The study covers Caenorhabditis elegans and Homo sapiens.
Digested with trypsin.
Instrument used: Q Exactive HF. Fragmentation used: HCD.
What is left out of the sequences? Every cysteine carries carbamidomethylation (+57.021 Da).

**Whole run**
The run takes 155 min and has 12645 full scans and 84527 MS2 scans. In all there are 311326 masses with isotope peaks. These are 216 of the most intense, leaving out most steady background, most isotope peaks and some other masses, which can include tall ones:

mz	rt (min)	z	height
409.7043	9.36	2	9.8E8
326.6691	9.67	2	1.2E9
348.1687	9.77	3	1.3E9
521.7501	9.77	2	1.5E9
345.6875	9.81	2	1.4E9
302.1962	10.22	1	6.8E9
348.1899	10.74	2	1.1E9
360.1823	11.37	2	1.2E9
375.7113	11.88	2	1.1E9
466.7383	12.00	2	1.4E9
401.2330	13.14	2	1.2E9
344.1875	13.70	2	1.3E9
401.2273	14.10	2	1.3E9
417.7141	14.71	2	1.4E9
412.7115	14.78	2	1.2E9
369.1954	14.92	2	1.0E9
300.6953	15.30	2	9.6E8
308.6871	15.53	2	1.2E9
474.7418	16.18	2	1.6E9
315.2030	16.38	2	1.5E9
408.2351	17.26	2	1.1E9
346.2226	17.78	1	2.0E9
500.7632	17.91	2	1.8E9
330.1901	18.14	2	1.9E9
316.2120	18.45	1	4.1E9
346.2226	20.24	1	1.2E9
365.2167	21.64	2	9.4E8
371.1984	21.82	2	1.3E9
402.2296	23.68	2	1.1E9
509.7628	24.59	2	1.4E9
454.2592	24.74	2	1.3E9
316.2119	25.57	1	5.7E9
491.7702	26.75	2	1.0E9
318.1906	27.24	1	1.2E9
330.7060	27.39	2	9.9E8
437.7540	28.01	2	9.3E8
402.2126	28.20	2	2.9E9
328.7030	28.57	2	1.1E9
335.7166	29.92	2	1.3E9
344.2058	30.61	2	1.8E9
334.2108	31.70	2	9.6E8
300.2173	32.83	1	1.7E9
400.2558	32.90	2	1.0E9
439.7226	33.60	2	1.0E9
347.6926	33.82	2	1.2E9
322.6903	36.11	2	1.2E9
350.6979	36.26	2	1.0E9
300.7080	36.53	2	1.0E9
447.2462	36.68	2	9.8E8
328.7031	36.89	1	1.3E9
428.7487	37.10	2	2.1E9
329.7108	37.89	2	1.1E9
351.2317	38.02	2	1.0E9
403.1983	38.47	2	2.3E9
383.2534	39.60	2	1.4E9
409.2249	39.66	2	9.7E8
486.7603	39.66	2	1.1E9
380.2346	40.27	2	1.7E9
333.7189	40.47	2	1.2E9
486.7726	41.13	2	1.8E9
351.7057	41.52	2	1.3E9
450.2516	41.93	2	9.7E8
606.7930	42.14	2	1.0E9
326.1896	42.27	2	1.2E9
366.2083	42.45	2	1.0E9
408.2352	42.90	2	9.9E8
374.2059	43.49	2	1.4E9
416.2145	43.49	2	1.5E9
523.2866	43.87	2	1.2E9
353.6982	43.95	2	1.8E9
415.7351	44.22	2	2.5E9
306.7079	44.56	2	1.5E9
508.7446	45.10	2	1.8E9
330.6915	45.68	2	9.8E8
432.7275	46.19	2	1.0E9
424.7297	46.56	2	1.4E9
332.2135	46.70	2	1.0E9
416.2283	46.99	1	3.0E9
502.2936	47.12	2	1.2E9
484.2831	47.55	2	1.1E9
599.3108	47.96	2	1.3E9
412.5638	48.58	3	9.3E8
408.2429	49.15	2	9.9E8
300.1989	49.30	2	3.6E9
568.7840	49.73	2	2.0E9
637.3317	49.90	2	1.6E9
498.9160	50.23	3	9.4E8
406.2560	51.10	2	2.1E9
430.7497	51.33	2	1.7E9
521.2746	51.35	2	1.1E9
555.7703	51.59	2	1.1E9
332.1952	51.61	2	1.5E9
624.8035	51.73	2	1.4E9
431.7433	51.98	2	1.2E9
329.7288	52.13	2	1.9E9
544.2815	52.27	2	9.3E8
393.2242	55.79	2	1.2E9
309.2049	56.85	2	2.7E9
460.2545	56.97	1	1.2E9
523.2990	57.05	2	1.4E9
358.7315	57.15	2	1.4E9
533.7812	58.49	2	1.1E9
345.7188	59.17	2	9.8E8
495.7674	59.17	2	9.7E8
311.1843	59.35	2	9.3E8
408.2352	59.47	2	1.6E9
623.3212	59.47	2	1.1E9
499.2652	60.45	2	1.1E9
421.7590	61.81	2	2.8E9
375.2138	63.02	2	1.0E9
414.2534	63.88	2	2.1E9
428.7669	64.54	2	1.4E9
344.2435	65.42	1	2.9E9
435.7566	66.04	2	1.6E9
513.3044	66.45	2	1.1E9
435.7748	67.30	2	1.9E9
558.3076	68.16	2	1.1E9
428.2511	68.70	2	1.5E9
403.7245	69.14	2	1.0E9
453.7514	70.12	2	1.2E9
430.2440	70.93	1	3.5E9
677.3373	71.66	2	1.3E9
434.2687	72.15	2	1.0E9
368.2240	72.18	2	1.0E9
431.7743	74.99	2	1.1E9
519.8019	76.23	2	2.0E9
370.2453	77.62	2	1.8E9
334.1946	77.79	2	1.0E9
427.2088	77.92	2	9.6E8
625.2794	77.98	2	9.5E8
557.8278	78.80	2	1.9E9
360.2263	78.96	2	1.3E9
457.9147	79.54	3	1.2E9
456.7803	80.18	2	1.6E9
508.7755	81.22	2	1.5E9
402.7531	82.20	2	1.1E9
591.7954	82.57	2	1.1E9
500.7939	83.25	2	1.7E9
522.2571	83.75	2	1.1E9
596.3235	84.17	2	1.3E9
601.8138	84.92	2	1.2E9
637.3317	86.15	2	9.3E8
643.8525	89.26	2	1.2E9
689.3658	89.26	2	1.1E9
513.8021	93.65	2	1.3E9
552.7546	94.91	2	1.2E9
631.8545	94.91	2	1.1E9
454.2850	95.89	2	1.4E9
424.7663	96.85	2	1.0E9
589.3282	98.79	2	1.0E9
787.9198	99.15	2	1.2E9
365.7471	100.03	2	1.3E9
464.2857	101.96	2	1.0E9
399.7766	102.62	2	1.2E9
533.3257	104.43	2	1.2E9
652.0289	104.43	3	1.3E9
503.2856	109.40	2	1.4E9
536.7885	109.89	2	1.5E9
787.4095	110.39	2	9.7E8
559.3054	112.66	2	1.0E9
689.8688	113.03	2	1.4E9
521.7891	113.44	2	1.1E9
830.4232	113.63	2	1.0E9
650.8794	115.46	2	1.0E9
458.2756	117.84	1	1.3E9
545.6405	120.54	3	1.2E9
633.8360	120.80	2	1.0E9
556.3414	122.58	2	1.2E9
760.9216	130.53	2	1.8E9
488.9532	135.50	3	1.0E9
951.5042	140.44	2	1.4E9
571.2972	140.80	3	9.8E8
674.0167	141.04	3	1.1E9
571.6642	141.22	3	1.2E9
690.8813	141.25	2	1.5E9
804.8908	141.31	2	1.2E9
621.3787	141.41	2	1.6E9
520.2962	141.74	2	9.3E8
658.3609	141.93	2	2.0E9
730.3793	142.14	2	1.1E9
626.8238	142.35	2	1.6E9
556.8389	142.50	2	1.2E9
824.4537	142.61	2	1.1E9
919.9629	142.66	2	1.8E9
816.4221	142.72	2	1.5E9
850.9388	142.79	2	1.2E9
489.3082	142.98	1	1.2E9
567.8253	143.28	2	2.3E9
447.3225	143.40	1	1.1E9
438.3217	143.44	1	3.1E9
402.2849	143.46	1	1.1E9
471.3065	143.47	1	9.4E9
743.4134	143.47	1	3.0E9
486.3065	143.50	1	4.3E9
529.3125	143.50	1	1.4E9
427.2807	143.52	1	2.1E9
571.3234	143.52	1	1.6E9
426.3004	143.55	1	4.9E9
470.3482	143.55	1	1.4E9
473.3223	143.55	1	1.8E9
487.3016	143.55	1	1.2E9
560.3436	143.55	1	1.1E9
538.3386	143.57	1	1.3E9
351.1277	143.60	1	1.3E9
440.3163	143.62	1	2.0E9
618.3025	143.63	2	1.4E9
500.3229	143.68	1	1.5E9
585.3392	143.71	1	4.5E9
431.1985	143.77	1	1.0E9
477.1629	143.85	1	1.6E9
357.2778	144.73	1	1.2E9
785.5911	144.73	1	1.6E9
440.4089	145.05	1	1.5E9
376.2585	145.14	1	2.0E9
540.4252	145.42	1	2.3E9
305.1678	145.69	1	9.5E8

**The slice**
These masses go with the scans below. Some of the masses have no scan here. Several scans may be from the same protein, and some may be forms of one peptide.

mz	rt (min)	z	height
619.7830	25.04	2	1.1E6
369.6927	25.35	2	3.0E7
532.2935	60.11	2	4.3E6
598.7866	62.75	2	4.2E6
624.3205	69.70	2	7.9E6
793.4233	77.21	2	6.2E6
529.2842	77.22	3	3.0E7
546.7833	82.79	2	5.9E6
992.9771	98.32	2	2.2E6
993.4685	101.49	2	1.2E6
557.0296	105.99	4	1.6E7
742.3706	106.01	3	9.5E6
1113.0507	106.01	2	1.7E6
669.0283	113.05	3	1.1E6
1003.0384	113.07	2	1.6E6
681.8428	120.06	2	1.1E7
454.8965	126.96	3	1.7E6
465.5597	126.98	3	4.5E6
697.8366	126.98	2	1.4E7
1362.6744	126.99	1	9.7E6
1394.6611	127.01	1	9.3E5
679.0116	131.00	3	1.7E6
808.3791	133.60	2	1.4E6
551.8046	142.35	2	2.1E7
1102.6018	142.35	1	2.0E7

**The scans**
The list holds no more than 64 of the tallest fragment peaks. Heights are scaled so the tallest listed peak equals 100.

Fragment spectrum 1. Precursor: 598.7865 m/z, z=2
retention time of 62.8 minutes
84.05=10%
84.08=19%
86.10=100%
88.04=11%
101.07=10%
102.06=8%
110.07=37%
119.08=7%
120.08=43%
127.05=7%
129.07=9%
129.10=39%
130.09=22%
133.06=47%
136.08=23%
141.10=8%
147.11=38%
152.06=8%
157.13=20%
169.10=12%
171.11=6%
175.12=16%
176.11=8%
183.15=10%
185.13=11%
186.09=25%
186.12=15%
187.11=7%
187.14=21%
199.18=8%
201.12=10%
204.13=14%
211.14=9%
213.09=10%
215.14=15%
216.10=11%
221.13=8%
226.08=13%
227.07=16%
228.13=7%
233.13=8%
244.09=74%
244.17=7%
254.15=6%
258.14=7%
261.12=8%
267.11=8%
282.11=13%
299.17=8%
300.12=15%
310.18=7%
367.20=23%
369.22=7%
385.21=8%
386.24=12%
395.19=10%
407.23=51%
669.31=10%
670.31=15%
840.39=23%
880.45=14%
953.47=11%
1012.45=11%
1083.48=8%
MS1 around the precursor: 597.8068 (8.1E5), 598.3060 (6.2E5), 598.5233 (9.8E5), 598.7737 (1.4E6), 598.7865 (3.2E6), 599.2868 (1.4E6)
Leading candidate: DQIGSSAMPYK (confidence 0.99)
Peaks accounted for:
- 84.05: imm(Q-NH3)
- 84.08: imm(K-NH3)
- 86.10: imm(L/I)
- 88.04: a1
- 101.07: imm(Q)
- 129.10: y1-H2O
- 130.09: y1-NH3
- 136.08: imm(Y)
- 147.11: y1
- 216.10: a2
- 226.08: b2-H2O
- 227.07: b2-NH3
- 244.09: b2
- 258.14: internal-IGS
- 299.17: internal-QIG
- 310.18: y2
- 407.23: y3
- 840.39: y8
- 953.47: y9

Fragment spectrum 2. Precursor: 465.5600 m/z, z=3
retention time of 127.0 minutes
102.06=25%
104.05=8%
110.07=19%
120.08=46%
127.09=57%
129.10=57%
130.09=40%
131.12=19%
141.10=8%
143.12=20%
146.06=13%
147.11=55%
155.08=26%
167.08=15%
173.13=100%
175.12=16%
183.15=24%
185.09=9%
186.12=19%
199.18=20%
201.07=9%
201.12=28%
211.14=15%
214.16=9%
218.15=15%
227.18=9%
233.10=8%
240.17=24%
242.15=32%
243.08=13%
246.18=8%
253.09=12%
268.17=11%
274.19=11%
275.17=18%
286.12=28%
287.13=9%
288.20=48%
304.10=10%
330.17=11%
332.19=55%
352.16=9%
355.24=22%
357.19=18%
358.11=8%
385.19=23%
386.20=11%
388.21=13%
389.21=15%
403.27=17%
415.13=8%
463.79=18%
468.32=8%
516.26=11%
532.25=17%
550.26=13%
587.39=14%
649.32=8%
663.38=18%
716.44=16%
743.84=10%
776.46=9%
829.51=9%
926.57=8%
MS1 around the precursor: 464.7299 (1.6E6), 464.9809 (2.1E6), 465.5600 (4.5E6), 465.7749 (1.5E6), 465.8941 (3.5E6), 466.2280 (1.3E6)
Leading candidate: SIEMDGLVW[Dioxidation]GGAK (confidence 0.90)
Peaks accounted for:
- 102.06: imm(E)
- 104.05: imm(M)
- 129.10: y1-H2O
- 130.09: y1-NH3
- 147.11: y1
- 173.13: a2
- 201.12: b2
- 218.15: y2
- 275.17: y3
- 304.10: internal-MDG
- 330.17: b3
- 332.19: y4
- 550.26: y5

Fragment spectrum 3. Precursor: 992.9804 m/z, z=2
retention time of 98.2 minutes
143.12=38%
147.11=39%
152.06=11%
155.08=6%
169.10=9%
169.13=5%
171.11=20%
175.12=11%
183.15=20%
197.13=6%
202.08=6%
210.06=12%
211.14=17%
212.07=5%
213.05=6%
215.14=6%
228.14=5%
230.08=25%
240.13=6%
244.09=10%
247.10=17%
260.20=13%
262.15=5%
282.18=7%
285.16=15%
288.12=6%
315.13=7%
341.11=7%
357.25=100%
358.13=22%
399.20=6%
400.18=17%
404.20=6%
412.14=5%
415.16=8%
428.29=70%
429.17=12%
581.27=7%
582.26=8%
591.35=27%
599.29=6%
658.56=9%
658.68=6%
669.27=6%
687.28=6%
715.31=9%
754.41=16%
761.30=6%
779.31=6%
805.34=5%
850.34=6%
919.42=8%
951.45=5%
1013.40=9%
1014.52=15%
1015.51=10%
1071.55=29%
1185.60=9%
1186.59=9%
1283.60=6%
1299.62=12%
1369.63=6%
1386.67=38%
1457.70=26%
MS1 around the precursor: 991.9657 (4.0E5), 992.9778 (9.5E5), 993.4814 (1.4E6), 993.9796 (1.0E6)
Leading candidate: GINDQASNNGPYYYAPIK (confidence 0.99)
Peaks accounted for:
- 143.12: a2
- 147.11: y1
- 155.08: internal-GP
- 169.10: internal-AP
- 171.11: b2
- 183.15: internal-PI-CO
- 202.08: internal-SN
- 211.14: internal-PI
- 228.14: internal-IN
- 230.08: internal-ND
- 244.09: internal-DQ
- 260.20: y2
- 282.18: internal-API
- 285.16: b3
- 315.13: internal-DQA
- 357.25: y3
- 358.13: internal-NDQ
- 400.18: b4
- 428.29: y4
- 429.17: internal-NDQA
- 581.27: b6-H2O
- 582.26: b6-NH3
- 591.35: y5
- 599.29: b6
- 669.27: b7-NH3
- 754.41: y6
- 1014.52: y8
- 1071.55: y9
- 1185.60: y10
- 1186.59: y10 isotope
- 1299.62: y11
- 1369.63: y12-NH3
- 1386.67: y12
- 1457.70: y13

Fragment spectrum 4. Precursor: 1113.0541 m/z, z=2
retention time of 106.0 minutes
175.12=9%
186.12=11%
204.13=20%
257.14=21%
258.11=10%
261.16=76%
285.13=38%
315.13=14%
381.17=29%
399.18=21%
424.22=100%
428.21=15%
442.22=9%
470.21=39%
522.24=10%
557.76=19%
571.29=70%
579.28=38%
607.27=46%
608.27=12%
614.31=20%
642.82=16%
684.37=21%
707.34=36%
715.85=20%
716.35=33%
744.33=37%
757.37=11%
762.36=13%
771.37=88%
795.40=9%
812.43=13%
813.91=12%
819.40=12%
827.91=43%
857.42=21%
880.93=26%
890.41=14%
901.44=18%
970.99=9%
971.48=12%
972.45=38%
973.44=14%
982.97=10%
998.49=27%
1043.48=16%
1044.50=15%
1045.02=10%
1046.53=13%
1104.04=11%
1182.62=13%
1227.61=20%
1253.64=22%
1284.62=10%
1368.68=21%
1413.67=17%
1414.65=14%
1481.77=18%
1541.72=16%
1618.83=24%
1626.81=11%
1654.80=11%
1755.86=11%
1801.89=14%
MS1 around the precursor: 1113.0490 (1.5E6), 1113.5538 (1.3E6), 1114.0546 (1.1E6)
Leading candidate: HFNAHHLDAALGEQLFYGGK (confidence 0.99)
Peaks accounted for:
- 186.12: y2-H2O
- 204.13: y2
- 257.14: a2
- 258.11: internal-EQ
- 261.16: y3
- 285.13: b2
- 315.13: internal-GEQ
- 381.17: b3-H2O
- 399.18: b3
- 424.22: y4
- 428.21: internal-LGEQ
- 442.22: a4
- 470.21: b4
- 557.76: b10++
- 571.29: y5
- 579.28: a5
- 607.27: b5
- 614.31: b11++
- 642.82: b12++
- 684.37: y6
- 707.34: b13++
- 744.33: b6
- 762.36: b14-H2O++
- 771.37: b14++
- 795.40: y7-NH3
- 812.43: y7
- 819.40: b15-NH3++
- 827.91: b15++
- 857.42: b7
- 901.44: b16++
- 970.99: y18++
- 972.45: b8
- 982.97: b17++
- 998.49: y9
- 1043.48: b9
- 1104.04: p-H2O++
- 1182.62: y11
- 1227.61: b11
- 1253.64: y12
- 1284.62: b12
- 1368.68: y13
- 1413.67: b13
- 1481.77: y14
- 1541.72: b14
- 1618.83: y15
- 1626.81: a15
- 1654.80: b15
- 1801.89: b16

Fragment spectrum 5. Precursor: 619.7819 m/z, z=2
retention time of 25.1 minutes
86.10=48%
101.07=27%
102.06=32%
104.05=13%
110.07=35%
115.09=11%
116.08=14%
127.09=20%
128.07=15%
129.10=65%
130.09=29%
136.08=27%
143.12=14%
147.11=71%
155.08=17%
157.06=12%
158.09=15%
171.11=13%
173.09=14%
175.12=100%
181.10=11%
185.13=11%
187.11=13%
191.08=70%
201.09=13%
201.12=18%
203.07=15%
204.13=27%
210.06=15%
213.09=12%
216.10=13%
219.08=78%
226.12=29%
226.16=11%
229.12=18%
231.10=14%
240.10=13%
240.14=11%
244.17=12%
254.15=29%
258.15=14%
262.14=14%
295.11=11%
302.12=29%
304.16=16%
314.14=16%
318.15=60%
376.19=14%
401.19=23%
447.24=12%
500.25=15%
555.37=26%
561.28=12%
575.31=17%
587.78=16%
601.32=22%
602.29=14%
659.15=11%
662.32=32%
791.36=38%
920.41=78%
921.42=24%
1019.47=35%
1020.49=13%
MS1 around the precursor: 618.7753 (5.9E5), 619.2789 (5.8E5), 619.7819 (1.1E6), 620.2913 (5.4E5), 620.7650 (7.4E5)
Leading candidate: M[Oxidation]AVEETNASNR selected as M+1 (confidence 0.99)
Peaks accounted for:
- 102.06: imm(E)
- 104.05: imm(M)
- 155.08: b2-CH4SO
- 158.09: y1-NH3
- 175.12: y1
- 191.08: a2
- 219.08: b2
- 254.15: b3-CH4SO
- 318.15: b3
- 376.19: y3
- 447.24: y4
- 561.28: y5
- 662.32: y6
- 791.36: y7
- 920.41: y8
- 1019.47: y9

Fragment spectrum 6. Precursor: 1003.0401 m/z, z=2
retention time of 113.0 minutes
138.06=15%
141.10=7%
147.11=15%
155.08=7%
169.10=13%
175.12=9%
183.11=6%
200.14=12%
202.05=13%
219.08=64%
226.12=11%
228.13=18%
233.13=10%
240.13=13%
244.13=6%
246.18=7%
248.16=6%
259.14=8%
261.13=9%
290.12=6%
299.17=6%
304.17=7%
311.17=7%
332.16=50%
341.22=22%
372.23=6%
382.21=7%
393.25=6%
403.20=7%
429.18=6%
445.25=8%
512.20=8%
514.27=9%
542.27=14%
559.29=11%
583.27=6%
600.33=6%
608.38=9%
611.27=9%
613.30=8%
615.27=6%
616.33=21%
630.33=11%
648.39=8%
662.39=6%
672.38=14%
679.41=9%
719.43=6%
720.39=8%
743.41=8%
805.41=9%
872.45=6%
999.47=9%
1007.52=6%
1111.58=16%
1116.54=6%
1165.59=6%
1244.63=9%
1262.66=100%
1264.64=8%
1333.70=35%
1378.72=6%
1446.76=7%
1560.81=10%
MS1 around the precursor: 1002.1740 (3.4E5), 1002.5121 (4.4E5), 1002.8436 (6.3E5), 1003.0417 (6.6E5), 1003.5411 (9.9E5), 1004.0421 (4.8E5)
Leading candidate: AM[Oxidation]ILNLAPSASSNATTTVVK (confidence 0.99)
Peaks accounted for:
- 141.10: internal-AP-CO
- 147.11: y1
- 155.08: b2-CH4SO
- 169.10: internal-AP
- 200.14: internal-LN-CO
- 219.08: b2
- 228.13: internal-LN
- 246.18: y2
- 261.13: internal-M[Oxidation]I
- 299.17: internal-NLA
- 304.17: a3
- 332.16: b3
- 341.22: internal-ILN
- 445.25: b4
- 542.27: b5-NH3
- 559.29: b5
- 608.38: b6-CH4SO
- 648.39: y6
- 672.38: b6
- 679.41: b7-CH4SO
- 719.43: y7
- 743.41: b7
- 1165.59: y12
- 1244.63: y13-H2O
- 1262.66: y13
- 1333.70: y14
- 1560.81: y16

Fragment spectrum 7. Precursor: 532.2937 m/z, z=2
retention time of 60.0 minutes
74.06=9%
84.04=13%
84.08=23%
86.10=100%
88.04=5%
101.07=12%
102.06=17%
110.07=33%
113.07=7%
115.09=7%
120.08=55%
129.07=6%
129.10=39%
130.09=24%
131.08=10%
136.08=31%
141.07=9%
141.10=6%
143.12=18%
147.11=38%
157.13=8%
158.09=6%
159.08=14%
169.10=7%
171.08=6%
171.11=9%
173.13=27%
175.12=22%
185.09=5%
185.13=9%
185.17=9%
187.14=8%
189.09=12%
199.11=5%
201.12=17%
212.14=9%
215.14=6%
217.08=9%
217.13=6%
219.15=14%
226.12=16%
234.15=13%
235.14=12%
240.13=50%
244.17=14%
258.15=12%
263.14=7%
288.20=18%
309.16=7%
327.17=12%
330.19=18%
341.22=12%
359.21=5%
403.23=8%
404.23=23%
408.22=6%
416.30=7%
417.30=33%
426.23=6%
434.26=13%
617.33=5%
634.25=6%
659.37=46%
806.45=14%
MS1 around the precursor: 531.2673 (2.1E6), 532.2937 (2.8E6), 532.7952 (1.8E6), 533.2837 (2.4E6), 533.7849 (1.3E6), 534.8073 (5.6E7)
Leading candidate: GTVFPQTVSK (confidence 0.99)
Peaks accounted for:
- 74.06: imm(T)
- 84.04: imm(Q-NH3)
- 84.08: imm(K-NH3)
- 101.07: imm(Q)
- 120.08: imm(F)
- 129.10: y1-H2O
- 130.09: y1-NH3
- 131.08: a2
- 141.07: b2-H2O
- 147.11: y1
- 159.08: b2
- 234.15: y2
- 240.13: b3-H2O
- 258.15: b3
- 309.16: internal-PQT-H2O
- 327.17: internal-PQT
- 330.19: y6++
- 426.23: internal-PQTV
- 434.26: y4
- 659.37: y6
- 806.45: y7

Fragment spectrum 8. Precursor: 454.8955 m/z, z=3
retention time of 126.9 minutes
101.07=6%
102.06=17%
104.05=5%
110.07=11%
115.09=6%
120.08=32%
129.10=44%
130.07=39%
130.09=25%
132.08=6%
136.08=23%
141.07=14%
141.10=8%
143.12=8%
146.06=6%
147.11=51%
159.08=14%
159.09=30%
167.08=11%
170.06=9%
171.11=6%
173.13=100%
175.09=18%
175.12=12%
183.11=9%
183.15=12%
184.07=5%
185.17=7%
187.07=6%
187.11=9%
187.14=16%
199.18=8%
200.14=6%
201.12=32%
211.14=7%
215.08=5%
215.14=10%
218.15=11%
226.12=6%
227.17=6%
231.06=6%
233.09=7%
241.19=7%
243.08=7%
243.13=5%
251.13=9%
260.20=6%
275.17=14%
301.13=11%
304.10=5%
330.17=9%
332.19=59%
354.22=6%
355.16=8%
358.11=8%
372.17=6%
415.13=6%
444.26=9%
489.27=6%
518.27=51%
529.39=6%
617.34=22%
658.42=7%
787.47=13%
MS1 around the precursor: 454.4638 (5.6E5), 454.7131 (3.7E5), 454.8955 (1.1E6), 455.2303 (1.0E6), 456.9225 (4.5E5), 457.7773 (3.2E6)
Relative to scan 2, this peptide measures about 31.99 Da lighter. The peaks in common include that scan's b2, b3, y1, y2, y3 and y4. Moved by the same mass: that scan's y5 to 518.27.
Leading candidate: SIEMDGLVWGGAK (confidence 0.99)
Peaks accounted for:
- 102.06: imm(E)
- 104.05: imm(M)
- 129.10: y1-H2O
- 130.09: y1-NH3
- 143.12: internal-GL-CO
- 147.11: y1
- 159.09: imm(W)
- 171.11: internal-GL
- 173.13: a2
- 183.11: b2-H2O
- 200.14: y2-H2O
- 201.12: b2
- 215.14: internal-IE-CO
- 218.15: y2
- 243.13: internal-IE
- 251.13: y5-NH3++
- 275.17: y3
- 304.10: internal-MDG
- 330.17: b3
- 332.19: y4
- 372.17: internal-WGGA
- 518.27: y5
- 617.34: y6

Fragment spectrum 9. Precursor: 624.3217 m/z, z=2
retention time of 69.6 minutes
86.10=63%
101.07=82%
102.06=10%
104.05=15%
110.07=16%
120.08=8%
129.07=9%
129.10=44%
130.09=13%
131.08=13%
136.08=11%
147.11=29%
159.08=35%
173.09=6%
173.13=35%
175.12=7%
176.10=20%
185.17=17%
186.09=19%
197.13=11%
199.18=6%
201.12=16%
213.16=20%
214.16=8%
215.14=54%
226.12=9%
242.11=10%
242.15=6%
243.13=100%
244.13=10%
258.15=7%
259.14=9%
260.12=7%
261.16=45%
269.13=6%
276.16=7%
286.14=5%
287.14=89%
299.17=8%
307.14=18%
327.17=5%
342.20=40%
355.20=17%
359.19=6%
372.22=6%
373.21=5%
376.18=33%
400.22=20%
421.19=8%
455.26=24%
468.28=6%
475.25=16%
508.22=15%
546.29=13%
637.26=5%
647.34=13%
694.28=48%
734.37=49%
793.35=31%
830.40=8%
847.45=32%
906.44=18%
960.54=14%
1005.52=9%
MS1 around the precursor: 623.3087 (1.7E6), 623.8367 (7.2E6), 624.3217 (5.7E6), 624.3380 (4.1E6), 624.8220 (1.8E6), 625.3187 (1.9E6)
Leading candidate: LEVLVGESNCK (confidence 0.99)
Peaks accounted for:
- 86.10: imm(L/I)
- 102.06: imm(E)
- 129.10: y1-H2O
- 130.09: y1-NH3
- 147.11: y1
- 215.14: a2
- 243.13: b2
- 286.14: internal-VGE
- 307.14: y2
- 342.20: b3
- 421.19: y3
- 508.22: y4
- 637.26: y5
- 694.28: y6
- 793.35: y7
- 906.44: y8
Likely interfering peptide: TGQLLSTAVDNK (2+), giving b2 159.08, y2 261.16, b3 287.14, y3 376.18, b4 400.22, y4 475.25, y5 546.29, y6 647.34, y7 734.37, y8 847.45, y9 960.54

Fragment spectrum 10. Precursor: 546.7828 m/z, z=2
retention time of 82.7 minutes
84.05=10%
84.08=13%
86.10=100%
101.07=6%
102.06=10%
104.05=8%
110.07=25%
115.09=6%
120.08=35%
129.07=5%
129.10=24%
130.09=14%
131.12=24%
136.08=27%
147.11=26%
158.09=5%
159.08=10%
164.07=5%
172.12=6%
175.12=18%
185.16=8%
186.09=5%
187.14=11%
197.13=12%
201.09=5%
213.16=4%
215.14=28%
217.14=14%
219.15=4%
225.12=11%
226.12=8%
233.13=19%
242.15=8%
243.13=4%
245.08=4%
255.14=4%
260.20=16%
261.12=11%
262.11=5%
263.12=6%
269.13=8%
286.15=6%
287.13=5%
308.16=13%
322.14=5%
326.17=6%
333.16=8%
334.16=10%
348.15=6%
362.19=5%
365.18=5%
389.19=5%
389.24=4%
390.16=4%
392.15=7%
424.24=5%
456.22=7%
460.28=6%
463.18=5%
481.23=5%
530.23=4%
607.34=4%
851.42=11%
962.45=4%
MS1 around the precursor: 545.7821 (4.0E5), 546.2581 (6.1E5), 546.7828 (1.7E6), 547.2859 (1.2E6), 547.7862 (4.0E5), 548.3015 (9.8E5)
Leading candidate: LQDEFAELK (confidence 0.99)
Peaks accounted for:
- 84.05: imm(E-H2O)
- 84.08: imm(K-NH3)
- 86.10: imm(L/I)
- 101.07: imm(Q)
- 102.06: imm(E)
- 120.08: imm(F)
- 129.10: y1-H2O
- 130.09: y1-NH3
- 147.11: y1
- 225.12: b2-NH3
- 242.15: b2
- 260.20: y2
- 348.15: internal-EFA
- 389.24: y3
- 392.15: internal-DEF
- 460.28: y4
- 463.18: internal-DEFA
- 481.23: y8-H2O++
- 607.34: y5
- 851.42: y7
- 962.45: y8-NH3

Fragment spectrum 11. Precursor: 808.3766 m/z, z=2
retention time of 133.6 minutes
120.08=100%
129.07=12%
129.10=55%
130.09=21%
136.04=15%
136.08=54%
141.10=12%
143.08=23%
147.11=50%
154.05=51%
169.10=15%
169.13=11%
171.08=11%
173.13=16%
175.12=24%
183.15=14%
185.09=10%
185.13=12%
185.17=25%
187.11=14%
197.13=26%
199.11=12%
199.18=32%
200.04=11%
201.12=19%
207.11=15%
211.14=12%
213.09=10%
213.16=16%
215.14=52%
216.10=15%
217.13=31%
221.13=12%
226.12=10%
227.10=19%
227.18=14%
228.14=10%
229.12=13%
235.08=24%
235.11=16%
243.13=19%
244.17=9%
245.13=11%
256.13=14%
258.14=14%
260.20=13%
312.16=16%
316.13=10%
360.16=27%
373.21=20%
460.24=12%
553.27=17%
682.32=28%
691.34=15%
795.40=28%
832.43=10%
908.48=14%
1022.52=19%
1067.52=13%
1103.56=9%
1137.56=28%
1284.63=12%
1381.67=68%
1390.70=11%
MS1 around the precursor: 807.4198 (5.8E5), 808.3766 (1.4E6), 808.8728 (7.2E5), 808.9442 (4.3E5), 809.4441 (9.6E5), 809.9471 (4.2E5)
Leading candidate: SM[Oxidation]PFDNLLEQYSR (confidence 0.99)
Peaks accounted for:
- 120.08: imm(F)
- 136.08: imm(Y)
- 171.08: b2-CH4SO
- 175.12: y1
- 235.08: b2
- 245.13: y2-NH3
- 360.16: internal-PFD
- 553.27: y4
- 682.32: y5
- 691.34: y11++
- 795.40: y6
- 908.48: y7
- 1022.52: y8
- 1137.56: y9
- 1284.63: y10
- 1381.67: y11

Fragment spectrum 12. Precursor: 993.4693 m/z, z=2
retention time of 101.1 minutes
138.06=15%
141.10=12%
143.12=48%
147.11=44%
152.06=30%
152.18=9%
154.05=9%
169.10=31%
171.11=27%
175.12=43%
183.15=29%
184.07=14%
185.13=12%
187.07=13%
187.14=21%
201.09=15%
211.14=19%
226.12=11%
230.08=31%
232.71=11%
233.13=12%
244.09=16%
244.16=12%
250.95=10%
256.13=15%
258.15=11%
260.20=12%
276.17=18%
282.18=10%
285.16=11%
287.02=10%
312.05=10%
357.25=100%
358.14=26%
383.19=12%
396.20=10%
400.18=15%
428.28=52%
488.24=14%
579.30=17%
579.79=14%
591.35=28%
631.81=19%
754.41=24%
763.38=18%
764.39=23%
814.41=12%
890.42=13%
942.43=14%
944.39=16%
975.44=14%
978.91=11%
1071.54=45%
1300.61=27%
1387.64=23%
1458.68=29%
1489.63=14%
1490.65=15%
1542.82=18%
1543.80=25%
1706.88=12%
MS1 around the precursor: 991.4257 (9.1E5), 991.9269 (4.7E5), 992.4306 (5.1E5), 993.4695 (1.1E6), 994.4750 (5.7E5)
Against scan 3, the neutral mass is about 0.98 Da heavier. The peaks in common include scan 3's b4, y1, y2, y3, y4, y5, y6 and y9. Moved by the same mass: that scan's y11 to 1300.61, y12 to 1387.64, y13 to 1458.68.
Leading candidate: GINDQASNN[Deamidated]GPYYYAPIK (confidence 0.95)
Peaks accounted for:
- 143.12: a2
- 147.11: y1
- 171.11: b2
- 260.20: y2
- 282.18: internal-API
- 285.16: b3
- 357.25: y3
- 400.18: b4
- 428.28: y4
- 591.35: y5
- 754.41: y6
- 1071.54: y9
- 1300.61: y11
- 1387.64: y12
- 1458.68: y13

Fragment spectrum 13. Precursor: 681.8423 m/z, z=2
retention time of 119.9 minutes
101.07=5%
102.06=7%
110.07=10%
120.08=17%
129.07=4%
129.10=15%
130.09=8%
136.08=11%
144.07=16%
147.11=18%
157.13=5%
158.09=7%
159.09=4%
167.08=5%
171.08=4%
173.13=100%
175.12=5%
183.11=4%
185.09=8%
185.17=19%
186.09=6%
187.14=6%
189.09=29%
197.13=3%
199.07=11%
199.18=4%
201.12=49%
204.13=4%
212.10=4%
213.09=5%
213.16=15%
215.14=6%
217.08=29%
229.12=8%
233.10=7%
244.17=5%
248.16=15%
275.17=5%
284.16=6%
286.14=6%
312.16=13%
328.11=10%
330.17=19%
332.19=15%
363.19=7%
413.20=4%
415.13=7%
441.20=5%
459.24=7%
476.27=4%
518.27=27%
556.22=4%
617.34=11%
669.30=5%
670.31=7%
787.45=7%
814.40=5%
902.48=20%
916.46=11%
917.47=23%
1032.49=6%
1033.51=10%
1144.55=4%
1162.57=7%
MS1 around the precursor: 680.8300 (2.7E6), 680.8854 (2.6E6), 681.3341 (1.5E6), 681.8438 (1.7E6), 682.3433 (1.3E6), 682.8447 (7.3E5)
The same neutral mass as scan 8, at another charge, but 7 min earlier. The peaks in common include that scan's b2, b3, y1, y3, y4, y5 and y6.
Leading candidate: SIEMDGLVWGGAK (confidence 0.99)
Peaks accounted for:
- 101.07: internal-GA-CO
- 102.06: imm(E)
- 129.07: internal-GA
- 129.10: y1-H2O
- 130.09: y1-NH3
- 147.11: y1
- 159.09: imm(W)
- 173.13: a2
- 183.11: b2-H2O
- 185.17: internal-LV-CO
- 186.09: internal-GGA
- 201.12: b2
- 213.16: internal-LV
- 275.17: y3
- 286.14: internal-DGL
- 312.16: b3-H2O
- 330.17: b3
- 332.19: y4
- 518.27: y5
- 617.34: y6
- 787.45: y8
- 902.48: y9
- 1033.51: y10
- 1144.55: y11-H2O
- 1162.57: y11

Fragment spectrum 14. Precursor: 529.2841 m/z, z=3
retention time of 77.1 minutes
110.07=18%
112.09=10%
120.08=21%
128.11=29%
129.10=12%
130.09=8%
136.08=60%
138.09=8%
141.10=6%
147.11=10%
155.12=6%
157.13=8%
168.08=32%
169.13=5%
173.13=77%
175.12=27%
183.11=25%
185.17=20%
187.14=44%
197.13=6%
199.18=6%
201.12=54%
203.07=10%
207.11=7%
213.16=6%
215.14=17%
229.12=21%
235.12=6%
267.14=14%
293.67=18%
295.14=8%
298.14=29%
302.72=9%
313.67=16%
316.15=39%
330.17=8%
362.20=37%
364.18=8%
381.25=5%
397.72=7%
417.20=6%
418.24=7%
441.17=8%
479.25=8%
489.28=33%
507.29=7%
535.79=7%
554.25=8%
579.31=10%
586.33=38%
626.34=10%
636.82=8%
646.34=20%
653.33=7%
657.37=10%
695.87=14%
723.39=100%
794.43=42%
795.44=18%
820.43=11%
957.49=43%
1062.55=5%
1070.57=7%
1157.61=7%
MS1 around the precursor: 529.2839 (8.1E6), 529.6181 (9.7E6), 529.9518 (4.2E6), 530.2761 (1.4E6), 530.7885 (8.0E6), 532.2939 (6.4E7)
Leading candidate: VLSSHELYAPSINR (confidence 0.99)
Peaks accounted for:
- 110.07: imm(H)
- 112.09: imm(R-NH3)
- 136.08: imm(Y)
- 175.12: y1
- 185.17: a2
- 213.16: b2
- 293.67: y5++
- 441.17: internal-SSHE
- 489.28: y4
- 586.33: y5
- 653.33: b6
- 657.37: y6
- 820.43: y7
- 1062.55: y9

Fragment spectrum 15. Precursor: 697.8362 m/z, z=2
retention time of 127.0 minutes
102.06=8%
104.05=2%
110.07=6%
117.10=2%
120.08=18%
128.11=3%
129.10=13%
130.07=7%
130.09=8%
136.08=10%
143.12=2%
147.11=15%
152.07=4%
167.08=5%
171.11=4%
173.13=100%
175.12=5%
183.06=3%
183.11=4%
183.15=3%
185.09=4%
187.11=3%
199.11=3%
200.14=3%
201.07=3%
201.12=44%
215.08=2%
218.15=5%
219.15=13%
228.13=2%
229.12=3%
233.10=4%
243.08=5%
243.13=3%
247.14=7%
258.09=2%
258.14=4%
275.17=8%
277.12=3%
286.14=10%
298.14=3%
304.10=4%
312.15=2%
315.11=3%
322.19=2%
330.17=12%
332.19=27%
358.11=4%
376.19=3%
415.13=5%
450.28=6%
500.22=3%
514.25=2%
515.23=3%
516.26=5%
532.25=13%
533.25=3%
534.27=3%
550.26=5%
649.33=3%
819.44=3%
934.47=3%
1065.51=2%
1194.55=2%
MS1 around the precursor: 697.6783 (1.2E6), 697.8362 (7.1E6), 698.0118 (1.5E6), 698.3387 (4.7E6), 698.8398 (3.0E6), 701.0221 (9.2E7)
Same neutral mass as scan 2, in a different charge state and at about the same time. Recurring here: that scan's b2, b3, y1, y2, y3, y4 and y5.
Leading candidate: SIEMDGLVW[Dioxidation]GGAK (confidence 0.90)
Peaks accounted for:
- 102.06: imm(E)
- 104.05: imm(M)
- 129.10: y1-H2O
- 130.09: y1-NH3
- 143.12: internal-GL-CO
- 147.11: y1
- 171.11: internal-GL
- 173.13: a2
- 183.11: b2-H2O
- 200.14: y2-H2O
- 201.12: b2
- 218.15: y2
- 243.13: internal-IE
- 258.14: y3-NH3
- 275.17: y3
- 286.14: internal-DGL
- 304.10: internal-MDG
- 312.15: b3-H2O
- 330.17: b3
- 332.19: y4
- 550.26: y5
- 649.33: y6
- 819.44: y8
- 934.47: y9
- 1065.51: y10
- 1194.55: y11

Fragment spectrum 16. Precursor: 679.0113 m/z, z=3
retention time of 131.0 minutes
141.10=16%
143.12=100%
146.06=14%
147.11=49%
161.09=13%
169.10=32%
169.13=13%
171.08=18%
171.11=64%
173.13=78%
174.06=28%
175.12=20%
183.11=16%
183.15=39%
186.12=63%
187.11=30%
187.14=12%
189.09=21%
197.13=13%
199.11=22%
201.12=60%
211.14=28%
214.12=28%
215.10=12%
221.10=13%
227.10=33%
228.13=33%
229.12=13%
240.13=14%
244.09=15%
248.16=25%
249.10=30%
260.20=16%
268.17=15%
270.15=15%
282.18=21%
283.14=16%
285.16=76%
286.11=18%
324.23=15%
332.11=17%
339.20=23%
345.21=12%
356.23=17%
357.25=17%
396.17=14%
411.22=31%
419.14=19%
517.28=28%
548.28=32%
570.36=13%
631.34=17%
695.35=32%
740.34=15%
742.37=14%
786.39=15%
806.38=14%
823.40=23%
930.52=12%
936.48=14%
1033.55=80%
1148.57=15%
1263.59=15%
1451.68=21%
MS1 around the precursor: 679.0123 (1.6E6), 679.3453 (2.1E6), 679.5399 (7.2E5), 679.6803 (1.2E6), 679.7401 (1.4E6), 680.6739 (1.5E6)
Leading candidate: GLNVSLSTDDPLQFHYTK (confidence 0.99)
Peaks accounted for:
- 143.12: a2
- 147.11: y1
- 171.11: b2
- 248.16: y2
- 285.16: b3
- 332.11: internal-TDD
- 339.20: internal-PLQ
- 411.22: y3
- 419.14: internal-STDD
- 517.28: y8++
- 548.28: y4
- 695.35: y5
- 806.38: y6-NH3
- 823.40: y6
- 936.48: y7
- 1033.55: y8
- 1148.57: y9
- 1263.59: y10
- 1451.68: y12

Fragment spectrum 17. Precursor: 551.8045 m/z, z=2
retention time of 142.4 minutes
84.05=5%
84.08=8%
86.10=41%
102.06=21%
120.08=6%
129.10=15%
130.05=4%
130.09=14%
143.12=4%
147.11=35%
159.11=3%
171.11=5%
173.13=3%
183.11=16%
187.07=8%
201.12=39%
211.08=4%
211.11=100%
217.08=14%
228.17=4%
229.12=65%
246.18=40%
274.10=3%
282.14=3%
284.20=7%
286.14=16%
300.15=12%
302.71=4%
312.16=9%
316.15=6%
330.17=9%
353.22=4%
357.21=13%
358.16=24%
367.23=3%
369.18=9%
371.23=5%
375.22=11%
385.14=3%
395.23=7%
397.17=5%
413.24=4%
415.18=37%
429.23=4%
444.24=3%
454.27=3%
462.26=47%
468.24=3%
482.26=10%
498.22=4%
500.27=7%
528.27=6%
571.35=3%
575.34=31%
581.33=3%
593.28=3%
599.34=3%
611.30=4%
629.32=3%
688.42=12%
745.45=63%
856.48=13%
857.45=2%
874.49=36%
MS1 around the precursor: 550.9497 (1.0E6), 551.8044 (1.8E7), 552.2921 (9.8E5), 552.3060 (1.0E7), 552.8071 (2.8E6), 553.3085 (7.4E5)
Leading candidate: [Acetyl]-SVEGLLSEVK (confidence 0.99)
Peaks accounted for:
- 84.05: imm(E-H2O)
- 84.08: imm(K-NH3)
- 86.10: imm(L/I)
- 102.06: a1
- 129.10: y1-H2O
- 130.05: b1
- 130.09: y1-NH3
- 143.12: internal-GL-CO
- 147.11: y1
- 171.11: internal-GL
- 187.07: internal-EG
- 201.12: a2
- 211.11: b2-H2O
- 217.08: internal-SE
- 228.17: y2-H2O
- 229.12: b2
- 246.18: y2
- 282.14: internal-EGL-H2O
- 284.20: internal-GLL
- 286.14: internal-VEG
- 300.15: internal-EGL
- 316.15: internal-SEV
- 330.17: a3
- 357.21: y3-H2O
- 358.16: b3
- 371.23: internal-GLLS
- 375.22: y3
- 397.17: b4-H2O
- 413.24: internal-EGLL
- 415.18: b4
- 429.23: y8-NH3++
- 444.24: y4-H2O
- 462.26: y4
- 500.27: a5
- 528.27: b5
- 575.34: y5
- 688.42: y6
- 745.45: y7
- 856.48: y8-H2O
- 874.49: y8

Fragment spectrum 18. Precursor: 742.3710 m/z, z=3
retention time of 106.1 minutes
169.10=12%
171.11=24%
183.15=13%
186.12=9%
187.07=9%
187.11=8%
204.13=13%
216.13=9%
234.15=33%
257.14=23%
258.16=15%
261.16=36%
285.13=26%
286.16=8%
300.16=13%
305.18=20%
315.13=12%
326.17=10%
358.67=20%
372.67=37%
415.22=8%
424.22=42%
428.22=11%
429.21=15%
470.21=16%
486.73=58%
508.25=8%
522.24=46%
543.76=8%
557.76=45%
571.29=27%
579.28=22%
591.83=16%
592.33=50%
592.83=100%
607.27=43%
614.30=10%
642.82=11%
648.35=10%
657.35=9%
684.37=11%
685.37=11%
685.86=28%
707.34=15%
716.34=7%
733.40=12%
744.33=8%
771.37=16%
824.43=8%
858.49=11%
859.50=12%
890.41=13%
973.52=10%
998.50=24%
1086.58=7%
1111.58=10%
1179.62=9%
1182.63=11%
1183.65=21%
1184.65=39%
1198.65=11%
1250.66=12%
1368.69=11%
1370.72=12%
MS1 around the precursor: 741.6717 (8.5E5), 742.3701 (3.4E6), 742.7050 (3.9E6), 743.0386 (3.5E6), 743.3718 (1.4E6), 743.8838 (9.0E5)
Same neutral mass as scan 4, at another charge and at about the same time. The peaks in common include that scan's b14++, y2, y3, y4, y5, y6, y9 and y13.
Leading candidate: HFNAHHLDAALGEQLFYGGK (confidence 0.99)
Peaks accounted for:
- 171.11: internal-LG
- 186.12: y2-H2O
- 187.07: internal-DA
- 187.11: y2-NH3
- 204.13: y2
- 257.14: a2
- 261.16: y3
- 285.13: b2
- 300.16: internal-LDA
- 315.13: internal-GEQ
- 372.67: b6++
- 424.22: y4
- 428.22: internal-LGEQ
- 429.21: b7++
- 470.21: b4
- 486.73: b8++
- 522.24: b9++
- 557.76: b10++
- 571.29: y5
- 579.28: a5
- 607.27: b5
- 614.30: b11++
- 642.82: b12++
- 684.37: y6
- 707.34: b13++
- 716.34: a6
- 744.33: b6
- 771.37: b14++
- 998.50: y9
- 1111.58: y10
- 1368.69: y13

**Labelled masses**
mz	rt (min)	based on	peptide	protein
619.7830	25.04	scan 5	M[Oxidation]AVEETNASNR selected as M+1	mma-1
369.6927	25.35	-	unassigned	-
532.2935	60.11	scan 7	GTVFPQTVSK	mma-1
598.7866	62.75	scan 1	DQIGSSAMPYK	adsl-1
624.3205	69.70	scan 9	LEVLVGESNCK	cpi-2
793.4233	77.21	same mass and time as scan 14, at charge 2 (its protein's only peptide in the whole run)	VLSSHELYAPSINR	pde-6 (rests on one peptide)
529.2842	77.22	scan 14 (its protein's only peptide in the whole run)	VLSSHELYAPSINR	pde-6 (rests on one peptide)
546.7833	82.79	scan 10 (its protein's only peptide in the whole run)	LQDEFAELK	G-patch domain-containing protein (Q22142) (rests on one peptide)
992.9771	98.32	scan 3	GINDQASNNGPYYYAPIK	cpi-2
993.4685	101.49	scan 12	GINDQASNN[Deamidated]GPYYYAPIK	cpi-2
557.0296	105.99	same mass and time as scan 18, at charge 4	HFNAHHLDAALGEQLFYGGK	eef-1B.2
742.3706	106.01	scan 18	HFNAHHLDAALGEQLFYGGK	eef-1B.2
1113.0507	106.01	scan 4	HFNAHHLDAALGEQLFYGGK	eef-1B.2
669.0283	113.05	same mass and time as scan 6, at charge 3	AM[Oxidation]ILNLAPSASSNATTTVVK	cand-1
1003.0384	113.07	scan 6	AM[Oxidation]ILNLAPSASSNATTTVVK	cand-1
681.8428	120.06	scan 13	SIEMDGLVWGGAK	eef-1B.2 (or a close relative)
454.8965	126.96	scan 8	SIEMDGLVWGGAK	eef-1B.2 (or a close relative)
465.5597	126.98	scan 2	SIEMDGLVW[Dioxidation]GGAK	eef-1B.2 (or a close relative)
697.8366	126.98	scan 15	SIEMDGLVW[Dioxidation]GGAK	eef-1B.2 (or a close relative)
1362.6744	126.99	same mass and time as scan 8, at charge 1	SIEMDGLVWGGAK	eef-1B.2 (or a close relative)
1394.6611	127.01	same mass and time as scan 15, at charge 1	SIEMDGLVW[Dioxidation]GGAK	eef-1B.2 (or a close relative)
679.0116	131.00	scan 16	GLNVSLSTDDPLQFHYTK	ampd-1
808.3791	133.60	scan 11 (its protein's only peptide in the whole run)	SM[Oxidation]PFDNLLEQYSR	mmaa-1 (rests on one peptide)
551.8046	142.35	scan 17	[Acetyl]-SVEGLLSEVK	eef-1B.2
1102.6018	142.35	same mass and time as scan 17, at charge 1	[Acetyl]-SVEGLLSEVK	eef-1B.2

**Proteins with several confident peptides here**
- Scans 2, 4, 8, 13, 15, 17 and 18: 3 peptides of Probable elongation factor 1-beta/1-delta 2 (eef-1B.2, Q9U2H9). These scans cover residues 2-31 and 201-213 of its 263 residues. 1 of the peptides could also come from a close relative.
- Scans 3, 9 and 12: 2 peptides of Cystatin cpi-2 (cpi-2, G5ECM9). These scans cover residues 46-63 and 79-89 of its 143 residues.
- Scans 5 and 7: 2 peptides of Leucine-rich PPR motif-containing protein, mitochondrial (mma-1, Q17974). These scans cover residues 95-104 and 889-899 of its 1058 residues.